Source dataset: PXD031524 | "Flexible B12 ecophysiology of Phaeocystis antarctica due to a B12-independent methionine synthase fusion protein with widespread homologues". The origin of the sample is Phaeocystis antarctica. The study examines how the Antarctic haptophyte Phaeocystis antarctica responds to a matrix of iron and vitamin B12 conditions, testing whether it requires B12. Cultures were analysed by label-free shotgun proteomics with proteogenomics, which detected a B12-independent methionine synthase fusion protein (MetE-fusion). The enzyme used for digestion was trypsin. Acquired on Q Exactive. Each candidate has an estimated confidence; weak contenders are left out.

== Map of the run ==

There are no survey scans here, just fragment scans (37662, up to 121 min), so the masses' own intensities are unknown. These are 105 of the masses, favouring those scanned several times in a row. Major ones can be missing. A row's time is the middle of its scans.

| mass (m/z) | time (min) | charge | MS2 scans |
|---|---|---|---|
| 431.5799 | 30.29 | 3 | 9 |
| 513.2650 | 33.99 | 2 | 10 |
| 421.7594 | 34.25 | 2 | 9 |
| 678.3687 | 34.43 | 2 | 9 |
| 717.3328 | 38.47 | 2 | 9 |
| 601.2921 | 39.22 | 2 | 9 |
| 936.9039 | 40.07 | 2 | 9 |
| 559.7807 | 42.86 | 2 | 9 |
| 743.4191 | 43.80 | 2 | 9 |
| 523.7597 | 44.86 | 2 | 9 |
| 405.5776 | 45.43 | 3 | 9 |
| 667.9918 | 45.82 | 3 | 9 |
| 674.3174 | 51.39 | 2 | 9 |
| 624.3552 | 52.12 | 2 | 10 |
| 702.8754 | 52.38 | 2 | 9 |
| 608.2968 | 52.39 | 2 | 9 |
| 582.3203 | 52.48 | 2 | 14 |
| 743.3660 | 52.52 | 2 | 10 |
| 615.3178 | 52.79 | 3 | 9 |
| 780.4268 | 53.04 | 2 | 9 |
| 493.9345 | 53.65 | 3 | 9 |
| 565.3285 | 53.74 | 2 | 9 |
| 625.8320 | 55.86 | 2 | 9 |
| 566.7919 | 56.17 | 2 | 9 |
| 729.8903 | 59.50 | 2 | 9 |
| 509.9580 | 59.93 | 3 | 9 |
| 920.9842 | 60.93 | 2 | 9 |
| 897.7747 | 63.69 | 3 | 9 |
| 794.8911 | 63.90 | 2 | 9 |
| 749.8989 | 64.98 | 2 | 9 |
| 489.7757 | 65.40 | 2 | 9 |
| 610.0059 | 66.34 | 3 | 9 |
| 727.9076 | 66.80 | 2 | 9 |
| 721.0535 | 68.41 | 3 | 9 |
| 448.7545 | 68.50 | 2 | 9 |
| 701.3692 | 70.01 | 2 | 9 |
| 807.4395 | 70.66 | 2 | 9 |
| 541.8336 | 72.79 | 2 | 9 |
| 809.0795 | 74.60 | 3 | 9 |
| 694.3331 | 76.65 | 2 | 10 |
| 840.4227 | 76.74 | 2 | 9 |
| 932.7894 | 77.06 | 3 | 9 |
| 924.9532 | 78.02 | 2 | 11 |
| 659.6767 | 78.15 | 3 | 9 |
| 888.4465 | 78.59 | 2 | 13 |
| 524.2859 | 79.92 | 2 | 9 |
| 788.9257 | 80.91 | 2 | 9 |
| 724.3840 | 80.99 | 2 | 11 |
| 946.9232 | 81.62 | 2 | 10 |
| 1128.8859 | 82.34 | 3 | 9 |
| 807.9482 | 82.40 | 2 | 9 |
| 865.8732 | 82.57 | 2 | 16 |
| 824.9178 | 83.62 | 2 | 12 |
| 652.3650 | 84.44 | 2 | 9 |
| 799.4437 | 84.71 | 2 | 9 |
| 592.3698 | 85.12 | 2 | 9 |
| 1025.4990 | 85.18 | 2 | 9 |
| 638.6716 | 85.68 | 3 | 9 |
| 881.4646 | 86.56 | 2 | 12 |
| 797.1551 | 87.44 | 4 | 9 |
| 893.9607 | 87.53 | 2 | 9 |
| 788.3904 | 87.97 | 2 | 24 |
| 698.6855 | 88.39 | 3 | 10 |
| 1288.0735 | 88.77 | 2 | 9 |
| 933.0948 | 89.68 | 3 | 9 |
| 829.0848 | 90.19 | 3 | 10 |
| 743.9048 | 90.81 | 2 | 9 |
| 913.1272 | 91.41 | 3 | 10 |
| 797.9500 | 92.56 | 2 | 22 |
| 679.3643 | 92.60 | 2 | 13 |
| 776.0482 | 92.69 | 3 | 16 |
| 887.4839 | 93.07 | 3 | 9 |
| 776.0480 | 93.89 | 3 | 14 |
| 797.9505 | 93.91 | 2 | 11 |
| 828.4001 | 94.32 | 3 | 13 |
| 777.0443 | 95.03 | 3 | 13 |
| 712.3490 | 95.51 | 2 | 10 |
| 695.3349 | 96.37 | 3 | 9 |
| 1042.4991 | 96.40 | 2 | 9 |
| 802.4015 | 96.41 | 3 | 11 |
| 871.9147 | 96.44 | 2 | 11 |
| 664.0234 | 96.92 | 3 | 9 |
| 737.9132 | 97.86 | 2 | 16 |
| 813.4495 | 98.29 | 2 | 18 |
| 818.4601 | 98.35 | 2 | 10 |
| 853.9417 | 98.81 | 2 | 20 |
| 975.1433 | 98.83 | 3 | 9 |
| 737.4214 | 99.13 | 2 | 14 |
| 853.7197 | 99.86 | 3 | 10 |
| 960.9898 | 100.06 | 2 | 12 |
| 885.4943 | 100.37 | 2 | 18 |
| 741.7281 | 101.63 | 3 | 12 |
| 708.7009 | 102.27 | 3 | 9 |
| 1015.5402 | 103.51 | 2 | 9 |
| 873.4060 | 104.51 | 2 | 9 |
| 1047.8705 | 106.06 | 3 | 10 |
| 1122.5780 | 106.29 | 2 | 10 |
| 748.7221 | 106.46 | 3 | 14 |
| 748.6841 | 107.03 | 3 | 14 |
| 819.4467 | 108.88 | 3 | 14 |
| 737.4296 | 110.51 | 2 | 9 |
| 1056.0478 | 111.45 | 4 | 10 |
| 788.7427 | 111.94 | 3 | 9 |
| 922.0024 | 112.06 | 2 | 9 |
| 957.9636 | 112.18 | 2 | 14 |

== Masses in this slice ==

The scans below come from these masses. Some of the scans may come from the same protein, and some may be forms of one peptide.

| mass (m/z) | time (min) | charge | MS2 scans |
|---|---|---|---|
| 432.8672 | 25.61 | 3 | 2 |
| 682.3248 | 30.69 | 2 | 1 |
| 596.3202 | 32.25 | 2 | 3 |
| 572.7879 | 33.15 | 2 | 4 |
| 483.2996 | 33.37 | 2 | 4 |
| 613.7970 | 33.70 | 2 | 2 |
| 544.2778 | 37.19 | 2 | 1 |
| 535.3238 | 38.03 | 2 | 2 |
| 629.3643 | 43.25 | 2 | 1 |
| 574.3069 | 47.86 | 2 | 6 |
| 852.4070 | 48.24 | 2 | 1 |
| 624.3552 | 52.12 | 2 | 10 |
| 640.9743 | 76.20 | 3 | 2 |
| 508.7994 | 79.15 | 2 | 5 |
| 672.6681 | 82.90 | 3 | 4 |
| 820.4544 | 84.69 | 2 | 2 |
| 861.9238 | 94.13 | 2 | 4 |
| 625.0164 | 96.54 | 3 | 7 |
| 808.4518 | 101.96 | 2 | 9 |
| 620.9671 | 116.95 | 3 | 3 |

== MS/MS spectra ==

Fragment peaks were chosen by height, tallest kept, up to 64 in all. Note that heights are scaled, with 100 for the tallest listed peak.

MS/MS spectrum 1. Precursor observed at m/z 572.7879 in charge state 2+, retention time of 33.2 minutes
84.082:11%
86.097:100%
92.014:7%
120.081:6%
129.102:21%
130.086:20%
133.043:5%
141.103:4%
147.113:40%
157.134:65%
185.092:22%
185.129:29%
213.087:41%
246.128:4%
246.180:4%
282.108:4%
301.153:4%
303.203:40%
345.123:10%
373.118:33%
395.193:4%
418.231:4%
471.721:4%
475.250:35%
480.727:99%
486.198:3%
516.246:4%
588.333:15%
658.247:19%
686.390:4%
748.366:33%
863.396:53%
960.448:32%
Labelled peaks:
y1: 147.113
y2: 246.180
y3: 303.203
y4: 418.231
y5: 475.250
y6: 588.333
y7: 748.366
y8: 863.396
y9: 960.448
y9++: 480.727
y10++: 516.246
b2: 185.129
y1-H2O: 129.102
y1-NH3: 130.086
y9-H2O++: 471.721
a2: 157.134
PD-CO internal: 185.092
PD internal: 213.087
PDC(cam) internal: 373.118
PDC(cam)IGD internal: 658.247
imm(K-NH3): 84.082
imm(L/I): 86.097
imm(C(cam)): 133.043
Proposed peptides:
* LAPDC(cam)IGDGVK (0.99)

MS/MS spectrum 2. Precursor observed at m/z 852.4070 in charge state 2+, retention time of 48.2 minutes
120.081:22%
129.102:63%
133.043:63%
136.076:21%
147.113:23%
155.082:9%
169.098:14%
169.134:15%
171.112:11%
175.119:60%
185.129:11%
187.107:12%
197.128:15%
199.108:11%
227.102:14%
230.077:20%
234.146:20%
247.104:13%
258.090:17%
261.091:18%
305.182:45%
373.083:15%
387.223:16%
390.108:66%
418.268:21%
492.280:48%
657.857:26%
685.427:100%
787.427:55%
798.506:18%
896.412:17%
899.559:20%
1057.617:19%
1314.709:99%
Labelled peaks:
y1: 147.113
y2: 234.146
y3: 305.182
y4: 418.268
y7: 685.427
y8: 798.506
y9: 899.559
y11: 1057.617
y13: 1314.709
y13++: 657.857
b2: 230.077
b3: 390.108
y1-H2O: 129.102
b3-NH3: 373.083
GP internal: 155.082
IG internal: 171.112
IA internal: 185.129
C(cam)P internal: 258.090
imm(C(cam)): 133.043
Proposed peptides:
* NDC(cam)PC(cam)GTTIGPIIASK (0.99)

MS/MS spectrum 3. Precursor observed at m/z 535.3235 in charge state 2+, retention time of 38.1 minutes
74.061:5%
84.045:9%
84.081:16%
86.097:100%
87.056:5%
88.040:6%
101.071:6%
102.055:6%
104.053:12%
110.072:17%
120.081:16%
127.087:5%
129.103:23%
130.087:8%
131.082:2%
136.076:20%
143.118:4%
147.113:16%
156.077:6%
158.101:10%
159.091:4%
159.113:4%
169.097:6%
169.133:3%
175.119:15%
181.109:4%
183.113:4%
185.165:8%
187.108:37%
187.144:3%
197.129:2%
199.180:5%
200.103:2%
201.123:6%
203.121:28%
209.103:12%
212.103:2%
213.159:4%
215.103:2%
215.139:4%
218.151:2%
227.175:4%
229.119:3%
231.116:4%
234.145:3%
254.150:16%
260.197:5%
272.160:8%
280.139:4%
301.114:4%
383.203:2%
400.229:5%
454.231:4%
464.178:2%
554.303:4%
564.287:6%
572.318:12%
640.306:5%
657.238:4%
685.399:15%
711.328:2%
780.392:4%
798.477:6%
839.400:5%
Labelled peaks:
y1: 175.119
y3: 400.229
y5: 572.318
y6: 685.399
y7: 798.477
b3: 272.160
y3-NH3: 383.203
y5-H2O: 554.303
b3-H2O: 254.150
a2: 131.082
imm(T): 74.061
imm(Q-NH3): 84.045
imm(L/I): 86.097
imm(Q): 101.071
Proposed peptides:
* GTIIIATPQR (0.99)

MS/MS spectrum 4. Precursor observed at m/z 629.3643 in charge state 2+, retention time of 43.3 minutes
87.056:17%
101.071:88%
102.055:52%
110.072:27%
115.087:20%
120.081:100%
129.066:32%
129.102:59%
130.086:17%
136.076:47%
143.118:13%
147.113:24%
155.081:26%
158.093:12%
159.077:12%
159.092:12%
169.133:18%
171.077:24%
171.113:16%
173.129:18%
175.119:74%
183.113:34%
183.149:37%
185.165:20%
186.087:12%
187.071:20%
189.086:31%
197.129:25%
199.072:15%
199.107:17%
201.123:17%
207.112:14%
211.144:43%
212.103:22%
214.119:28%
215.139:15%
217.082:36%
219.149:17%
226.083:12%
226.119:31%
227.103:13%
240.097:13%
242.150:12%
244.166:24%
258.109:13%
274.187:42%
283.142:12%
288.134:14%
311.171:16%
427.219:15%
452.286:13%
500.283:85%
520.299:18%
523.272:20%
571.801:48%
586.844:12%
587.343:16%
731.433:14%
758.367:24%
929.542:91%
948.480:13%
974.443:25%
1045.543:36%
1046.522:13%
Labelled peaks:
y1: 175.119
y7: 731.433
y9: 929.542
b2: 201.123
y1-NH3: 158.093
y10-H2O++: 520.299
b2-H2O: 183.113
b3-H2O: 311.171
a2: 173.129
imm(Q): 101.071
Proposed peptides:
* VTQPTSGLSVIR (0.90)

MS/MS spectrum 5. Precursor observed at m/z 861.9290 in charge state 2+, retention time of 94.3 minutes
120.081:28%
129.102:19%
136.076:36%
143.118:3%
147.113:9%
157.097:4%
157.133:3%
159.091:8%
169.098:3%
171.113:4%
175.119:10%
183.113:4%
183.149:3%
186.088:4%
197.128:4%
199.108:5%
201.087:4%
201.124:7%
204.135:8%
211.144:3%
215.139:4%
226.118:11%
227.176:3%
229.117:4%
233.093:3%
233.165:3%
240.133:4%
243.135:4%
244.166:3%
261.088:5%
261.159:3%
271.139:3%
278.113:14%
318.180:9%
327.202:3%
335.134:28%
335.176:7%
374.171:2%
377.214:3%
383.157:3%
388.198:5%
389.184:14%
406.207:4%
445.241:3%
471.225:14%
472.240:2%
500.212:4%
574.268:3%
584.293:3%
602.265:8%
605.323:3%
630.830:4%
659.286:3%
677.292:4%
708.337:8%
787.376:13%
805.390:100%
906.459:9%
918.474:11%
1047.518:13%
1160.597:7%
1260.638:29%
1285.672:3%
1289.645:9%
Labelled peaks:
y1: 147.113
y2: 204.135
y3: 335.176
y6: 708.337
y7: 805.390
y9: 1047.518
y10: 1160.597
y11: 1289.645
b2: 278.113
b3: 335.134
y1-H2O: 129.102
b2-NH3: 261.088
GV internal: 157.097
LP-CO internal: 183.149
VE-CO internal: 201.124
LP internal: 211.144
EI-CO internal: 215.139
VE internal: 229.117
EI internal: 243.135
NGV internal: 271.139
PFE internal: 374.171
PPFE internal: 471.225
PPFEM internal: 602.265
PPFEMG internal: 659.286
imm(F): 120.081
imm(Y): 136.076
Proposed peptides:
* YNGVEIELPPFEMGK (0.99)

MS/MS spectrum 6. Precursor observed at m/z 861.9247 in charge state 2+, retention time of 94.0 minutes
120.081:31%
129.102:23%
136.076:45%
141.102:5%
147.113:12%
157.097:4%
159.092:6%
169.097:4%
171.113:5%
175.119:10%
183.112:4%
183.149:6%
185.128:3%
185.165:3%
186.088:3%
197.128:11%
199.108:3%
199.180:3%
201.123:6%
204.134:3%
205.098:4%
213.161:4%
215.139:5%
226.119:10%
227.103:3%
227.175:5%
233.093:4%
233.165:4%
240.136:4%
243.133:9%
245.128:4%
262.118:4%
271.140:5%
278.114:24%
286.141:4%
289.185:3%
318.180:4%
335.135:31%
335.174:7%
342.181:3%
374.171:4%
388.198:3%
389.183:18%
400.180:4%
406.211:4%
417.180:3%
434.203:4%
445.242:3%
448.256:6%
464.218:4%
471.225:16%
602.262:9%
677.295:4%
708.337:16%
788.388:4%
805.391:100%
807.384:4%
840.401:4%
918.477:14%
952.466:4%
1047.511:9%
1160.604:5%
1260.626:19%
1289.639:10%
Same precursor as scan 5 and at about the same time. The peaks in common include scan 5's y1, y2, y3, y6, y7, y9, y10 and y11.
Labelled peaks:
y1: 147.113
y2: 204.134
y3: 335.174
y4: 464.218
y6: 708.337
y7: 805.391
y8: 918.477
y9: 1047.511
y10: 1160.604
y11: 1289.639
b2: 278.114
b3: 335.135
b4: 434.203
y1-H2O: 129.102
b4-NH3: 417.180
a4: 406.211
GV internal: 157.097
EI-CO internal: 215.139
EI internal: 243.133
PF internal: 245.128
NGV internal: 271.140
GVE internal: 286.141
PPF internal: 342.181
PFE internal: 374.171
NGVE internal: 400.180
PPFE internal: 471.225
PPFEM internal: 602.262
imm(F): 120.081
imm(Y): 136.076
Proposed peptides:
* YNGVEIELPPFEMGK (0.99)

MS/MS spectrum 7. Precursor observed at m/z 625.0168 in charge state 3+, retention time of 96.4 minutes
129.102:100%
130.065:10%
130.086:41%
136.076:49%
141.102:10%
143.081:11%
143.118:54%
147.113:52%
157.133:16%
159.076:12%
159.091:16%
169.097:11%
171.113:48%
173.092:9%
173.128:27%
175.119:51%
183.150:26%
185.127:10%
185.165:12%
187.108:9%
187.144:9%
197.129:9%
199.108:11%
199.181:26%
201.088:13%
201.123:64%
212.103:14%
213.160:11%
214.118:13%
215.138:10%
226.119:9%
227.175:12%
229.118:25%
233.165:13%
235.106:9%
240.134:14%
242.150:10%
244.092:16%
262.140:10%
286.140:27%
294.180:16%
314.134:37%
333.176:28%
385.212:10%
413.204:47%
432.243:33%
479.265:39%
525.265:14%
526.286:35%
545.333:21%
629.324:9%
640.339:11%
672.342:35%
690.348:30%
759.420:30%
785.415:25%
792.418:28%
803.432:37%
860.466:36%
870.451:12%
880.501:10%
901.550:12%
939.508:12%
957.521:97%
Labelled peaks:
y1: 147.113
y2: 262.140
y3: 333.176
y4: 432.243
y5: 545.333
y7: 759.420
y8: 860.466
y9: 957.521
y9++: 479.265
b6: 690.348
b7: 803.432
y1-H2O: 129.102
y1-NH3: 130.086
y9-H2O: 939.508
b2-H2O: 240.134
b5-H2O: 525.265
b6-H2O: 672.342
b7-H2O: 785.415
GID internal: 286.140
PTD internal: 314.134
PTDV internal: 413.204
PTDVI internal: 526.286
Proposed peptides:
* EKGIDFILPTDVIVADK (0.99)

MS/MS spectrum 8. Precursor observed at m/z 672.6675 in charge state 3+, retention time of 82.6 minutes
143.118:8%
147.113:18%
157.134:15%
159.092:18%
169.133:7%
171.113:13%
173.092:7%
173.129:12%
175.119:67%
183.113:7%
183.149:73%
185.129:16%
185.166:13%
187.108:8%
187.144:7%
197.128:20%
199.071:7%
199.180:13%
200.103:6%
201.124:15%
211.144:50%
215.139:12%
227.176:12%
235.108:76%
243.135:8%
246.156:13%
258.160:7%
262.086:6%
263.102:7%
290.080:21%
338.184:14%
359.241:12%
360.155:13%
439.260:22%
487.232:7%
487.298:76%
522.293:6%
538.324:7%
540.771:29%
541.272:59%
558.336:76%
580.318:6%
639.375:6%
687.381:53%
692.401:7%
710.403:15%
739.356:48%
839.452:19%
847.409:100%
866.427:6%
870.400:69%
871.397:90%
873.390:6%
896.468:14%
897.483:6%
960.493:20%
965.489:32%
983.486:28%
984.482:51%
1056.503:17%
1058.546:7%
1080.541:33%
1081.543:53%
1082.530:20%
Labelled peaks:
y1: 175.119
y2: 246.156
y3: 359.241
y5: 487.298
y6: 558.336
y7: 687.381
y8: 847.409
y9: 960.493
b2: 197.128
b5: 538.324
b6: 639.375
b7: 710.403
b8: 839.452
b9: 896.468
b10: 1056.503
b7-H2O: 692.401
a2: 169.133
AGA internal: 200.103
Proposed peptides:
* VPVLETAEGC(cam)IC(cam)EAGAIAR (0.99)

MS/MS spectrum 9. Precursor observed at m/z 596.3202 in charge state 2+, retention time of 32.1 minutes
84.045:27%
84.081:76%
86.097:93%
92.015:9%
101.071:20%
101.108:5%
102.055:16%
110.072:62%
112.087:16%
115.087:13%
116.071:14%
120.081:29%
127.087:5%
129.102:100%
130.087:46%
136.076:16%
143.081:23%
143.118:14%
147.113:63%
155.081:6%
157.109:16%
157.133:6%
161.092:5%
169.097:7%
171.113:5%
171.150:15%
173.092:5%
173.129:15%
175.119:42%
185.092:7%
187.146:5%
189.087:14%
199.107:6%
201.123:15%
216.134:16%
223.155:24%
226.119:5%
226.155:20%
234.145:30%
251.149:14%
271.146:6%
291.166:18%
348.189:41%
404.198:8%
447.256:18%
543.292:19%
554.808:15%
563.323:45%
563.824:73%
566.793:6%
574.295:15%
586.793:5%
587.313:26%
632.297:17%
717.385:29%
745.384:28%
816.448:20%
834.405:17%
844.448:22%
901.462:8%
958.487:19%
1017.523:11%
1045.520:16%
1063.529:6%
Labelled peaks:
y1: 147.113
y2: 234.145
y3: 291.166
y4: 348.189
y5: 447.256
b5: 632.297
b6: 745.384
b7: 844.448
b8: 901.462
b9: 958.487
b10: 1045.520
y1-H2O: 129.102
y1-NH3: 130.087
y2-H2O: 216.134
y10-H2O: 1017.523
a6: 717.385
parent-H2O++: 587.313
imm(K-NH3): 84.081
imm(L/I): 86.097
imm(K): 101.108
imm(R-NH3): 112.087
imm(F): 120.081
Proposed peptides:
* RPFC(cam)AIVGGSK (0.99)

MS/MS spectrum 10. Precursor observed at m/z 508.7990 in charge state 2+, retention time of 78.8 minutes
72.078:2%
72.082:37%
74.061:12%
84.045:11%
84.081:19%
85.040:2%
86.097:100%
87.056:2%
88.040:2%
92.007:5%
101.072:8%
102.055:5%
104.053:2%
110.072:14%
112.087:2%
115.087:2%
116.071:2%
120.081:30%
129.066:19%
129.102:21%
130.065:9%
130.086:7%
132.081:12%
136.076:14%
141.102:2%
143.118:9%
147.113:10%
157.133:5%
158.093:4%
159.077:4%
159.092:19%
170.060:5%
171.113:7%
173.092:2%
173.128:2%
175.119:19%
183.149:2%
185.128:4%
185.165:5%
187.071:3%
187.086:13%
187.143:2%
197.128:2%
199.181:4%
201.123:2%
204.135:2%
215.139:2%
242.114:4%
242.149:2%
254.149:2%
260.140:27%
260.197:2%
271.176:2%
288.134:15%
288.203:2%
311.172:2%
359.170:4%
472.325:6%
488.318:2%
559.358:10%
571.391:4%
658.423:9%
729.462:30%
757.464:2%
Labelled peaks:
y1: 175.119
y2: 288.203
y4: 488.318
y5: 559.358
y6: 658.423
y7: 729.462
b2: 288.134
b3: 359.170
y1-NH3: 158.093
y2-NH3: 271.176
a1: 74.061
a2: 260.140
AV-CO internal: 143.118
AS internal: 159.077
AV internal: 171.113
SI-CO internal: 173.128
SI internal: 201.123
AVA internal: 242.149
imm(V): 72.082
imm(L/I): 86.097
imm(R-NH3): 112.087
imm(W): 159.092
Proposed peptides:
* TWAVASILR (0.99)

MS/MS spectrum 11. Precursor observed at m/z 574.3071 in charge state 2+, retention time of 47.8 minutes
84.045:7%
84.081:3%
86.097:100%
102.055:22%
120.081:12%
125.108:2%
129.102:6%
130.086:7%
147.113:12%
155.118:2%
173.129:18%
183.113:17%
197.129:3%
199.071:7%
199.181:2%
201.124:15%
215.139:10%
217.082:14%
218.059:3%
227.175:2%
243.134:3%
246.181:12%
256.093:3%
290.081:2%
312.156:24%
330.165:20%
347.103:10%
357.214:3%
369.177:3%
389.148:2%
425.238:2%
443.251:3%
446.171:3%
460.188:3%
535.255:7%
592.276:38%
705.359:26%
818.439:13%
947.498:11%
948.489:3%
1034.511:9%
Labelled peaks:
y1: 147.113
y2: 246.181
y4: 535.255
y5: 592.276
y6: 705.359
y7: 818.439
y8: 947.498
y9: 1034.511
b2: 201.124
b3: 330.165
b4: 443.251
y1-H2O: 129.102
y1-NH3: 130.086
y3-H2O: 357.214
b2-H2O: 183.113
b3-H2O: 312.156
b4-H2O: 425.238
a2: 173.129
SE-H2O internal: 199.071
LL-CO internal: 199.181
EL-CO internal: 215.139
SE internal: 217.082
GC(cam) internal: 218.059
LL internal: 227.175
EL internal: 243.134
C(cam)E internal: 290.081
GC(cam)E internal: 347.103
C(cam)EV internal: 389.148
GC(cam)EV internal: 446.171
LGC(cam)E internal: 460.188
imm(E-H2O): 84.045
imm(K-NH3): 84.081
imm(L/I): 86.097
imm(E): 102.055
Proposed peptides:
* LSELLGC(cam)EVK (0.99)

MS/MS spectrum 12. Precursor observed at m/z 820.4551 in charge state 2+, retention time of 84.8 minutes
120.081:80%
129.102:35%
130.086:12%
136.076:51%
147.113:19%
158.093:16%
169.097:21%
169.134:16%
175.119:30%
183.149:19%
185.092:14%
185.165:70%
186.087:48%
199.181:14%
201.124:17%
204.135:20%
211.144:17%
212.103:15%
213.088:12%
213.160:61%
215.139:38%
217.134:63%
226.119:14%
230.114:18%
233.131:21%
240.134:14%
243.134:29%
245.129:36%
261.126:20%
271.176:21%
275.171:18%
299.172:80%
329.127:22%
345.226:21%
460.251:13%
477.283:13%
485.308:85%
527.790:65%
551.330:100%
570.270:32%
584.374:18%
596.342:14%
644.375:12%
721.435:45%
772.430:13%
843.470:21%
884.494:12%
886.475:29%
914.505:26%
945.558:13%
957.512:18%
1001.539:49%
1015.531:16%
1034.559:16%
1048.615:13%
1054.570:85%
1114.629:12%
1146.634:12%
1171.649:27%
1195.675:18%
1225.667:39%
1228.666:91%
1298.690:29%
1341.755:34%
Labelled peaks:
y1: 175.119
y3: 345.226
y4: 460.251
y6: 644.375
y7: 772.430
y8: 843.470
y9: 914.505
y10: 1001.539
y11: 1114.629
y12: 1171.649
y13: 1228.666
y14: 1341.755
b2: 186.087
b3: 299.172
a2: 158.093
a3: 271.176
SAA-H2O internal: 212.103
SAA internal: 230.114
Proposed peptides:
* NALLGGLSAAQLADVAR (0.90)

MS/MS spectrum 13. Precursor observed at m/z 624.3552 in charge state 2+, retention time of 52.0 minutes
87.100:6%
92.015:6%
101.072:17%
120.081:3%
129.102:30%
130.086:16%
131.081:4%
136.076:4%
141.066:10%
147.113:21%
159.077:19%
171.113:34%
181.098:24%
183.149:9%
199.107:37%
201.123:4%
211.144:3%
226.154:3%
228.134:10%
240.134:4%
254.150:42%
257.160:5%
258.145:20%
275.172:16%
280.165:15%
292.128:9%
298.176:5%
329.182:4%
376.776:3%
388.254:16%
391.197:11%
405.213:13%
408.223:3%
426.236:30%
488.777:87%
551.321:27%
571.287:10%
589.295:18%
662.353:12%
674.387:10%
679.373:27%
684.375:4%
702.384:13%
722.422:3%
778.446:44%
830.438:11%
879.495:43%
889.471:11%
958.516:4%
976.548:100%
Labelled peaks:
y1: 147.113
y2: 275.172
y3: 388.254
y4: 551.321
y5: 679.373
y6: 778.446
y7: 879.495
y8: 976.548
y8++: 488.777
b2: 159.077
y1-H2O: 129.102
y1-NH3: 130.086
y2-H2O: 257.160
y2-NH3: 258.145
y5-NH3: 662.353
b2-H2O: 141.066
b3-H2O: 254.150
a2: 131.081
PT-CO internal: 171.113
PT-H2O internal: 181.098
IP-CO internal: 183.149
PT internal: 199.107
SI internal: 201.123
IP internal: 211.144
VQ internal: 228.134
SIP-H2O internal: 280.165
QY internal: 292.128
SIP internal: 298.176
TVQ internal: 329.182
VQY internal: 391.197
QYL internal: 405.213
PTVQ internal: 426.236
PTVQY internal: 589.295
PTVQYL internal: 702.384
imm(Q): 101.072
imm(Y): 136.076
Proposed peptides:
* ASIPTVQYLQK (0.99)

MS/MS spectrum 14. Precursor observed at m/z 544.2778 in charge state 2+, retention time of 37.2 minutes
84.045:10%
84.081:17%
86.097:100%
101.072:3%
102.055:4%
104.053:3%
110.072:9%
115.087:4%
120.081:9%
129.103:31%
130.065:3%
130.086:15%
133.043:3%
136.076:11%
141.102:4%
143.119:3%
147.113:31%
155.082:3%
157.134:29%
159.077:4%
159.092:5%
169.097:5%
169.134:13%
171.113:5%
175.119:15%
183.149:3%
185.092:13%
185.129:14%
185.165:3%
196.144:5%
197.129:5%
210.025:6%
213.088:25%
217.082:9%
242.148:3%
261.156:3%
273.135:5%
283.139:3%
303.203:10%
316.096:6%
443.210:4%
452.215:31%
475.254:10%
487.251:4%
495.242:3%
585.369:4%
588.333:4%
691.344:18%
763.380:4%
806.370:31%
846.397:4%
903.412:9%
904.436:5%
Relative to scan 1, the neutral mass is about 57.02 Da lighter. Recurring here: scan 1's b2, y1, y3, y5 and y6. Moved by the same mass, divided by the ion's charge: that scan's y7 to 691.344, y8 to 806.370, y9++ to 452.215.
Labelled peaks:
y1: 147.113
y3: 303.203
y5: 475.254
y6: 588.333
y7: 691.344
y8: 806.370
y9++: 452.215
b2: 185.129
y1-H2O: 129.103
y1-NH3: 130.086
y9-H2O++: 443.210
a2: 157.134
AP-CO internal: 141.102
IG-CO internal: 143.119
AP internal: 169.097
IG internal: 171.113
PD-CO internal: 185.092
PD internal: 213.088
PDC internal: 316.096
imm(K-NH3): 84.081
imm(L/I): 86.097
Proposed peptides:
* LAPDCIGDGVK (0.99)

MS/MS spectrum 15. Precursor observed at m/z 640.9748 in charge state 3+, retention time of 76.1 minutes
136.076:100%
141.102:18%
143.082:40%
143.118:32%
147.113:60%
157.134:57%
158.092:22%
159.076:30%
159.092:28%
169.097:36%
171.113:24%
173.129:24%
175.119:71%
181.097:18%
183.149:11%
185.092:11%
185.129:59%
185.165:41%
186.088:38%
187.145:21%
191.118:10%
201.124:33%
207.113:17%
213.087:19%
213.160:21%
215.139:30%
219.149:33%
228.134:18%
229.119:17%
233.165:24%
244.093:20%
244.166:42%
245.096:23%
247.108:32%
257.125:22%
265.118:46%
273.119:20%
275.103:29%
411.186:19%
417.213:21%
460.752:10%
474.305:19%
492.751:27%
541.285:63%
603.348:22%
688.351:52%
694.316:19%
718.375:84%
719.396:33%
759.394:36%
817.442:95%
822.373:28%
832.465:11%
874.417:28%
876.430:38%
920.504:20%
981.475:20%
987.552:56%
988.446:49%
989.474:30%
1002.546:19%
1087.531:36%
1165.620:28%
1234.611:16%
Labelled peaks:
y1: 175.119
y5: 541.285
y6: 688.351
y7: 759.394
y8: 874.417
y10: 1087.531
b2: 185.129
y1-NH3: 158.092
a2: 157.134
AAN internal: 257.125
Proposed peptides:
* LAANADMFVNDAFGTAHR (0.99)

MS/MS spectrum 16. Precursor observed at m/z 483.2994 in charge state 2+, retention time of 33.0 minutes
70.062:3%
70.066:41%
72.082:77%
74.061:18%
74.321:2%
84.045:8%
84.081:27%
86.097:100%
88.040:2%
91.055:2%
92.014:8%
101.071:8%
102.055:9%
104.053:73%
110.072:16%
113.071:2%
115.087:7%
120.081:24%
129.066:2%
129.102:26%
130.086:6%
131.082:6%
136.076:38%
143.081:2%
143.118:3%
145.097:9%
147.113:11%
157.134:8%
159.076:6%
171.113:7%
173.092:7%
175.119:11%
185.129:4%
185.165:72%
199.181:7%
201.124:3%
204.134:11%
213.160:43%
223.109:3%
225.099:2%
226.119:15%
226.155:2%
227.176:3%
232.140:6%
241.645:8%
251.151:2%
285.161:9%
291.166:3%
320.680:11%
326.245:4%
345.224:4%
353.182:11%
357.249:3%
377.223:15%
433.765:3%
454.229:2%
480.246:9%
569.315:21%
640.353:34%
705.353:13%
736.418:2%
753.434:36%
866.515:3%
Labelled peaks:
y1: 175.119
y2: 232.140
y3: 345.224
y4++: 241.645
y5: 569.315
y5++: 285.161
y6: 640.353
y6++: 320.680
y7: 753.434
y7++: 377.223
y8: 866.515
y8++: 433.765
b2: 213.160
b3: 326.245
a2: 185.165
AS-CO internal: 131.082
LG-CO internal: 143.118
LA-CO internal: 157.134
AS internal: 159.076
LG internal: 171.113
LA internal: 185.129
LL-CO internal: 199.181
SH internal: 225.099
LL internal: 227.176
HL internal: 251.151
imm(V): 72.082
imm(L/I): 86.097
imm(H): 110.072
Proposed peptides:
* VLLASHLGR (0.99)

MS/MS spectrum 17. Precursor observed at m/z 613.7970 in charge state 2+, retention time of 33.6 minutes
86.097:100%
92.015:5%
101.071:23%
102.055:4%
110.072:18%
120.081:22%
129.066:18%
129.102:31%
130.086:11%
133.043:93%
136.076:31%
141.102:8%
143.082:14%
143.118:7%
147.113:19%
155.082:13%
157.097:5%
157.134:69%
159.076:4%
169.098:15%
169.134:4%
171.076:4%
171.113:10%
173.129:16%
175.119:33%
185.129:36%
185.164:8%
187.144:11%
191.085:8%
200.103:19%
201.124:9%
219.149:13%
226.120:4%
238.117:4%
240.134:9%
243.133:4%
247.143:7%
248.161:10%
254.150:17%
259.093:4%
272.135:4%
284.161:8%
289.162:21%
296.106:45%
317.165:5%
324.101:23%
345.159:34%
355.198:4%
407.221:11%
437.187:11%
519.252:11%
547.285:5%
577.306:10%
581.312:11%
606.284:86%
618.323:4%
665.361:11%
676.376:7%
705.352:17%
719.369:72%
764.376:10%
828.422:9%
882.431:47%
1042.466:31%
Labelled peaks:
y1: 175.119
y2: 289.162
y4: 519.252
y5: 606.284
y6: 719.369
y7: 882.431
y8: 1042.466
b2: 185.129
b3: 345.159
y2-NH3: 272.135
a2: 157.134
a3: 317.165
IS-CO internal: 173.129
IS internal: 201.124
C(cam)Y-CO internal: 296.106
C(cam)Y internal: 324.101
LC(cam)Y internal: 437.187
imm(L/I): 86.097
imm(E): 102.055
imm(C(cam)): 133.043
imm(Y): 136.076
Proposed peptides:
* ALC(cam)YISTENR (0.99)

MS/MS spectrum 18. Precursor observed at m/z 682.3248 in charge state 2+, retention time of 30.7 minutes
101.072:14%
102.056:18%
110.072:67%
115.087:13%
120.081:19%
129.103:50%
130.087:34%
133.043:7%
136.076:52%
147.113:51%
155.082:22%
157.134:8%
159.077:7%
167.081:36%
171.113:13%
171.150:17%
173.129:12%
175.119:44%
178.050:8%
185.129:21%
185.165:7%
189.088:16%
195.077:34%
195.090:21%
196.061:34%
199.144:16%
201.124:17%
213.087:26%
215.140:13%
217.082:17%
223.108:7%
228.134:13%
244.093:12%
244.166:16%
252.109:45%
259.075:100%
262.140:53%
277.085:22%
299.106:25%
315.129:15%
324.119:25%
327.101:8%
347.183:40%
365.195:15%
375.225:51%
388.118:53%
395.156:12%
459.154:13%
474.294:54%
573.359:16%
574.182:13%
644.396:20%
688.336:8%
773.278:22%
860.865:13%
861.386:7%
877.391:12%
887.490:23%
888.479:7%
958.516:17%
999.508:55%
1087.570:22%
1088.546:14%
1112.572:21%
Labelled peaks:
y1: 147.113
y2: 262.140
y3: 375.225
y4: 474.294
y5: 573.359
y6: 644.396
y8: 887.490
y9: 958.516
y10: 1087.570
b2: 277.085
y1-H2O: 129.103
y1-NH3: 130.087
b2-CH4SO: 213.087
b2-H2O: 259.075
b3-H2O: 388.118
b4-H2O: 459.154
b5-H2O: 574.182
b7-H2O: 773.278
a1: 102.056
ADQ internal: 315.129
imm(Q): 101.072
Proposed peptides:
* EM(ox)EADQAVVLDK (0.99)

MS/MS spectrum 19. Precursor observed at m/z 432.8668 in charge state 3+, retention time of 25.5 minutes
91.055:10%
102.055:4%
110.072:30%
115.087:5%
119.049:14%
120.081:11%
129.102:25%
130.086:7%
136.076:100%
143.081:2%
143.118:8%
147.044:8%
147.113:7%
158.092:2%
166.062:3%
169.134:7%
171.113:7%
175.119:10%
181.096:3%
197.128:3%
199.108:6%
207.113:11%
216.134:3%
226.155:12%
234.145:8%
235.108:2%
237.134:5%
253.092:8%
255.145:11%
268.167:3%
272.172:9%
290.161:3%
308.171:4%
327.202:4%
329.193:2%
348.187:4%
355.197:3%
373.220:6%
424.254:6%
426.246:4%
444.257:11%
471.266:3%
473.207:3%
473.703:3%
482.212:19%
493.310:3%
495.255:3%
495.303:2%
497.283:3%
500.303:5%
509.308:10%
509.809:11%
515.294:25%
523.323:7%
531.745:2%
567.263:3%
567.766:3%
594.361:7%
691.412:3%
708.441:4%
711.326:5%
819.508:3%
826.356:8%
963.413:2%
Labelled peaks:
y1: 147.113
y2: 234.145
y3: 348.187
y4: 495.255
y6: 711.326
y7: 826.356
y8: 963.413
y8++: 482.212
y9++: 531.745
y10++: 567.263
b2: 235.108
y1-H2O: 129.102
y1-NH3: 130.086
y2-H2O: 216.134
y8-H2O++: 473.207
y8-NH3++: 473.703
a2: 207.113
AV-CO internal: 143.118
AV internal: 171.113
VH internal: 237.134
HD internal: 253.092
AVH internal: 308.171
imm(E): 102.055
imm(H): 110.072
imm(F): 120.081
imm(Y): 136.076
y10++ iso1: 567.766
Proposed peptides:
* YAVHDSEFNSK (0.99)

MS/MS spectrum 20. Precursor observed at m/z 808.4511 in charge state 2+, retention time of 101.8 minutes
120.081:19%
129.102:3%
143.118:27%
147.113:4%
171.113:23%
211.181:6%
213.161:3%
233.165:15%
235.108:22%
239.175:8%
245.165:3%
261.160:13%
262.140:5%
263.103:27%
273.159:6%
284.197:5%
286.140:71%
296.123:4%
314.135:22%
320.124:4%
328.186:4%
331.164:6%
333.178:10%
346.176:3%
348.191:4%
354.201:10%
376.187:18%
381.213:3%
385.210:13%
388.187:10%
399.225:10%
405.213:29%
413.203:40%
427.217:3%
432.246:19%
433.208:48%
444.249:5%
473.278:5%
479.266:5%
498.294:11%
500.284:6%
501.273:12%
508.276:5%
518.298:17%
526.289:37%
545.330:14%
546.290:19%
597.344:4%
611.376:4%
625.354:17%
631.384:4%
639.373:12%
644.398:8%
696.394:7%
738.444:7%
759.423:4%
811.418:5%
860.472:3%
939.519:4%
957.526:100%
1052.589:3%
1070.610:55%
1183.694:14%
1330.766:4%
Relative to scan 7, the neutral mass is about 257.14 Da lighter. Shared peaks include scan 7's y2, y3, y4, y5, y7, y8, y9 and y9++. Moved by the same mass: that scan's b6 to 433.208 (b4 here), b7 to 546.290 (b5 here).
Labelled peaks:
y1: 147.113
y2: 262.140
y3: 333.178
y4: 432.246
y5: 545.330
y6: 644.398
y7: 759.423
y8: 860.472
y9: 957.526
y9++: 479.266
y10: 1070.610
y11: 1183.694
y12: 1330.766
b2: 171.113
b3: 286.140
b4: 433.208
b5: 546.290
y1-H2O: 129.102
y9-H2O: 939.519
y10-H2O: 1052.589
a2: 143.118
a4: 405.213
a5: 518.298
VI internal: 213.161
FI-CO internal: 233.165
DF-CO internal: 235.108
FI internal: 261.160
DF internal: 263.103
IVA internal: 284.197
PTD-H2O internal: 296.123
PTD internal: 314.135
DVI internal: 328.186
IDF internal: 376.187
IVAD internal: 399.225
PTDV internal: 413.203
LPTD internal: 427.217
PTDVI internal: 526.289
PTDVIV internal: 625.354
imm(F): 120.081
Proposed peptides:
* GIDFILPTDVIVADK (0.99)

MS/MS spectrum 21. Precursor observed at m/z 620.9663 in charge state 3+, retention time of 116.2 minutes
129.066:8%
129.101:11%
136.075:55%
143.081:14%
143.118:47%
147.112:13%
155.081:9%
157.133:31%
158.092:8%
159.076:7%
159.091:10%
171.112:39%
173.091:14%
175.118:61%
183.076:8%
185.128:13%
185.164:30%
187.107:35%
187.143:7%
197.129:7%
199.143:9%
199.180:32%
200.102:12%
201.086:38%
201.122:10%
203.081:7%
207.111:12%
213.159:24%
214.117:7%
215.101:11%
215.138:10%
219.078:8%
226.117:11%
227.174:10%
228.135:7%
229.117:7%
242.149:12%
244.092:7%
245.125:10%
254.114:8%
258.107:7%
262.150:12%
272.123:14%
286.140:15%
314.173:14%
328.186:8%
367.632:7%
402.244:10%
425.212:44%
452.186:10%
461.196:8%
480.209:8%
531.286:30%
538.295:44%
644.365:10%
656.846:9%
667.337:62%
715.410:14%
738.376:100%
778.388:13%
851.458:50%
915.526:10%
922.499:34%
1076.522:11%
Labelled peaks:
y1: 175.118
y2: 262.150
y3: 425.212
y4: 538.295
y5: 667.337
y6: 738.376
y7: 851.458
y8: 922.499
b2: 171.112
b3: 242.149
y1-NH3: 158.092
y2-NH3: 245.125
a2: 143.118
TA-H2O internal: 155.081
AI-CO internal: 157.133
TA internal: 173.091
AE-H2O internal: 183.076
AI internal: 185.128
AE internal: 201.086
AM(ox) internal: 219.078
imm(Y): 136.075
Proposed peptides:
* AVAM(ox)M(ox)SNTTAIAELYSR (0.99)

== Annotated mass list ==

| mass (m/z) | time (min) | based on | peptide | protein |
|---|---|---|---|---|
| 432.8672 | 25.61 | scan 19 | YAVHDSEFNSK | rps17 |
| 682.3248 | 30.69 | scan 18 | EM(ox)EADQAVVLDK | Helicase ATP-binding domain-containing protein (A0A7S0F0X3) |
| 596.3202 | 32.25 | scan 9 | RPFC(cam)AIVGGSK | Phosphoglycerate kinase (A0A7S0F4H3) |
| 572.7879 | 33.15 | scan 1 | LAPDC(cam)IGDGVK | Phosphoglycerate kinase (A0A7S0F4H3) |
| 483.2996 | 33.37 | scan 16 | VLLASHLGR | Phosphoglycerate kinase (A0A7S0F4H3) |
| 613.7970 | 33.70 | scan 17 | ALC(cam)YISTENR | rps9 |
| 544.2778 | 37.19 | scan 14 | LAPDCIGDGVK | Phosphoglycerate kinase (A0A7S0F4H3) |
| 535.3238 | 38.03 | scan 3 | GTIIIATPQR | Helicase ATP-binding domain-containing protein (A0A7S0F0X3) |
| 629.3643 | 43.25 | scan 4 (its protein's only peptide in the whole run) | VTQPTSGLSVIR | Cullin family profile domain-containing protein (A0A7S0I076) (rests on one peptide) |
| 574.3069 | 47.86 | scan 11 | LSELLGC(cam)EVK | Phosphoglycerate kinase (A0A7S0F4H3) |
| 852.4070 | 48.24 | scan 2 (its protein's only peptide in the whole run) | NDC(cam)PC(cam)GTTIGPIIASK | aspartyl aminopeptidase (A0A7S0EEH5) (rests on one peptide) |
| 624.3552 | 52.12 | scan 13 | ASIPTVQYLQK | Phosphoglycerate kinase (A0A7S0F4H3) |
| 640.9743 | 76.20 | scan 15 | LAANADMFVNDAFGTAHR | Phosphoglycerate kinase (A0A7S0F4H3) |
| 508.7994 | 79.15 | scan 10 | TWAVASILR | rps17 |
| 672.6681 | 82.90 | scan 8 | VPVLETAEGC(cam)IC(cam)EAGAIAR | Elongation factor 1-gamma (A0A7S0E794) |
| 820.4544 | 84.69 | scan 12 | NALLGGLSAAQLADVAR | Helicase ATP-binding domain-containing protein (A0A7S0F0X3) |
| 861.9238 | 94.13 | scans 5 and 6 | YNGVEIELPPFEMGK | Elongation factor 1-gamma (A0A7S0E794) |
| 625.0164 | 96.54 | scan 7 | EKGIDFILPTDVIVADK | Phosphoglycerate kinase (A0A7S0F4H3) |
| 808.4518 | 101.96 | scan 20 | GIDFILPTDVIVADK | Phosphoglycerate kinase (A0A7S0F4H3) |
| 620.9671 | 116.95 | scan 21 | AVAM(ox)M(ox)SNTTAIAELYSR | Tubulin/FtsZ 2-layer sandwich domain-containing protein (A0A7S0HDG0) |

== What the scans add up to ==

- Scans 1, 7, 9, 11, 13, 14, 15, 16 and 20: 8 peptides of Phosphoglycerate kinase (PANT1444_LOCUS16923, A0A7S0F4H3). These scans cover residues 77-87, 92-100, 118-138, 172-189, 226-236 and 294-310 of its 436 residues.
- Scans 3, 12 and 18: 3 peptides of Helicase ATP-binding domain-containing protein (PANT1444_LOCUS15778, A0A7S0F0X3). These scans cover residues 55-64, 540-551 and 627-643 of its 782 residues.
- Scans 5, 6 and 8: 2 peptides of Elongation factor 1-gamma (PANT1444_LOCUS3421, A0A7S0E794). These scans cover residues 21-35 and 51-69 of its 296 residues.
- Scans 10 and 19: 2 peptides of Small ribosomal subunit protein uS17c (rps17, G9FI71). These scans cover residues 42-52 and 70-78 of its 82 residues.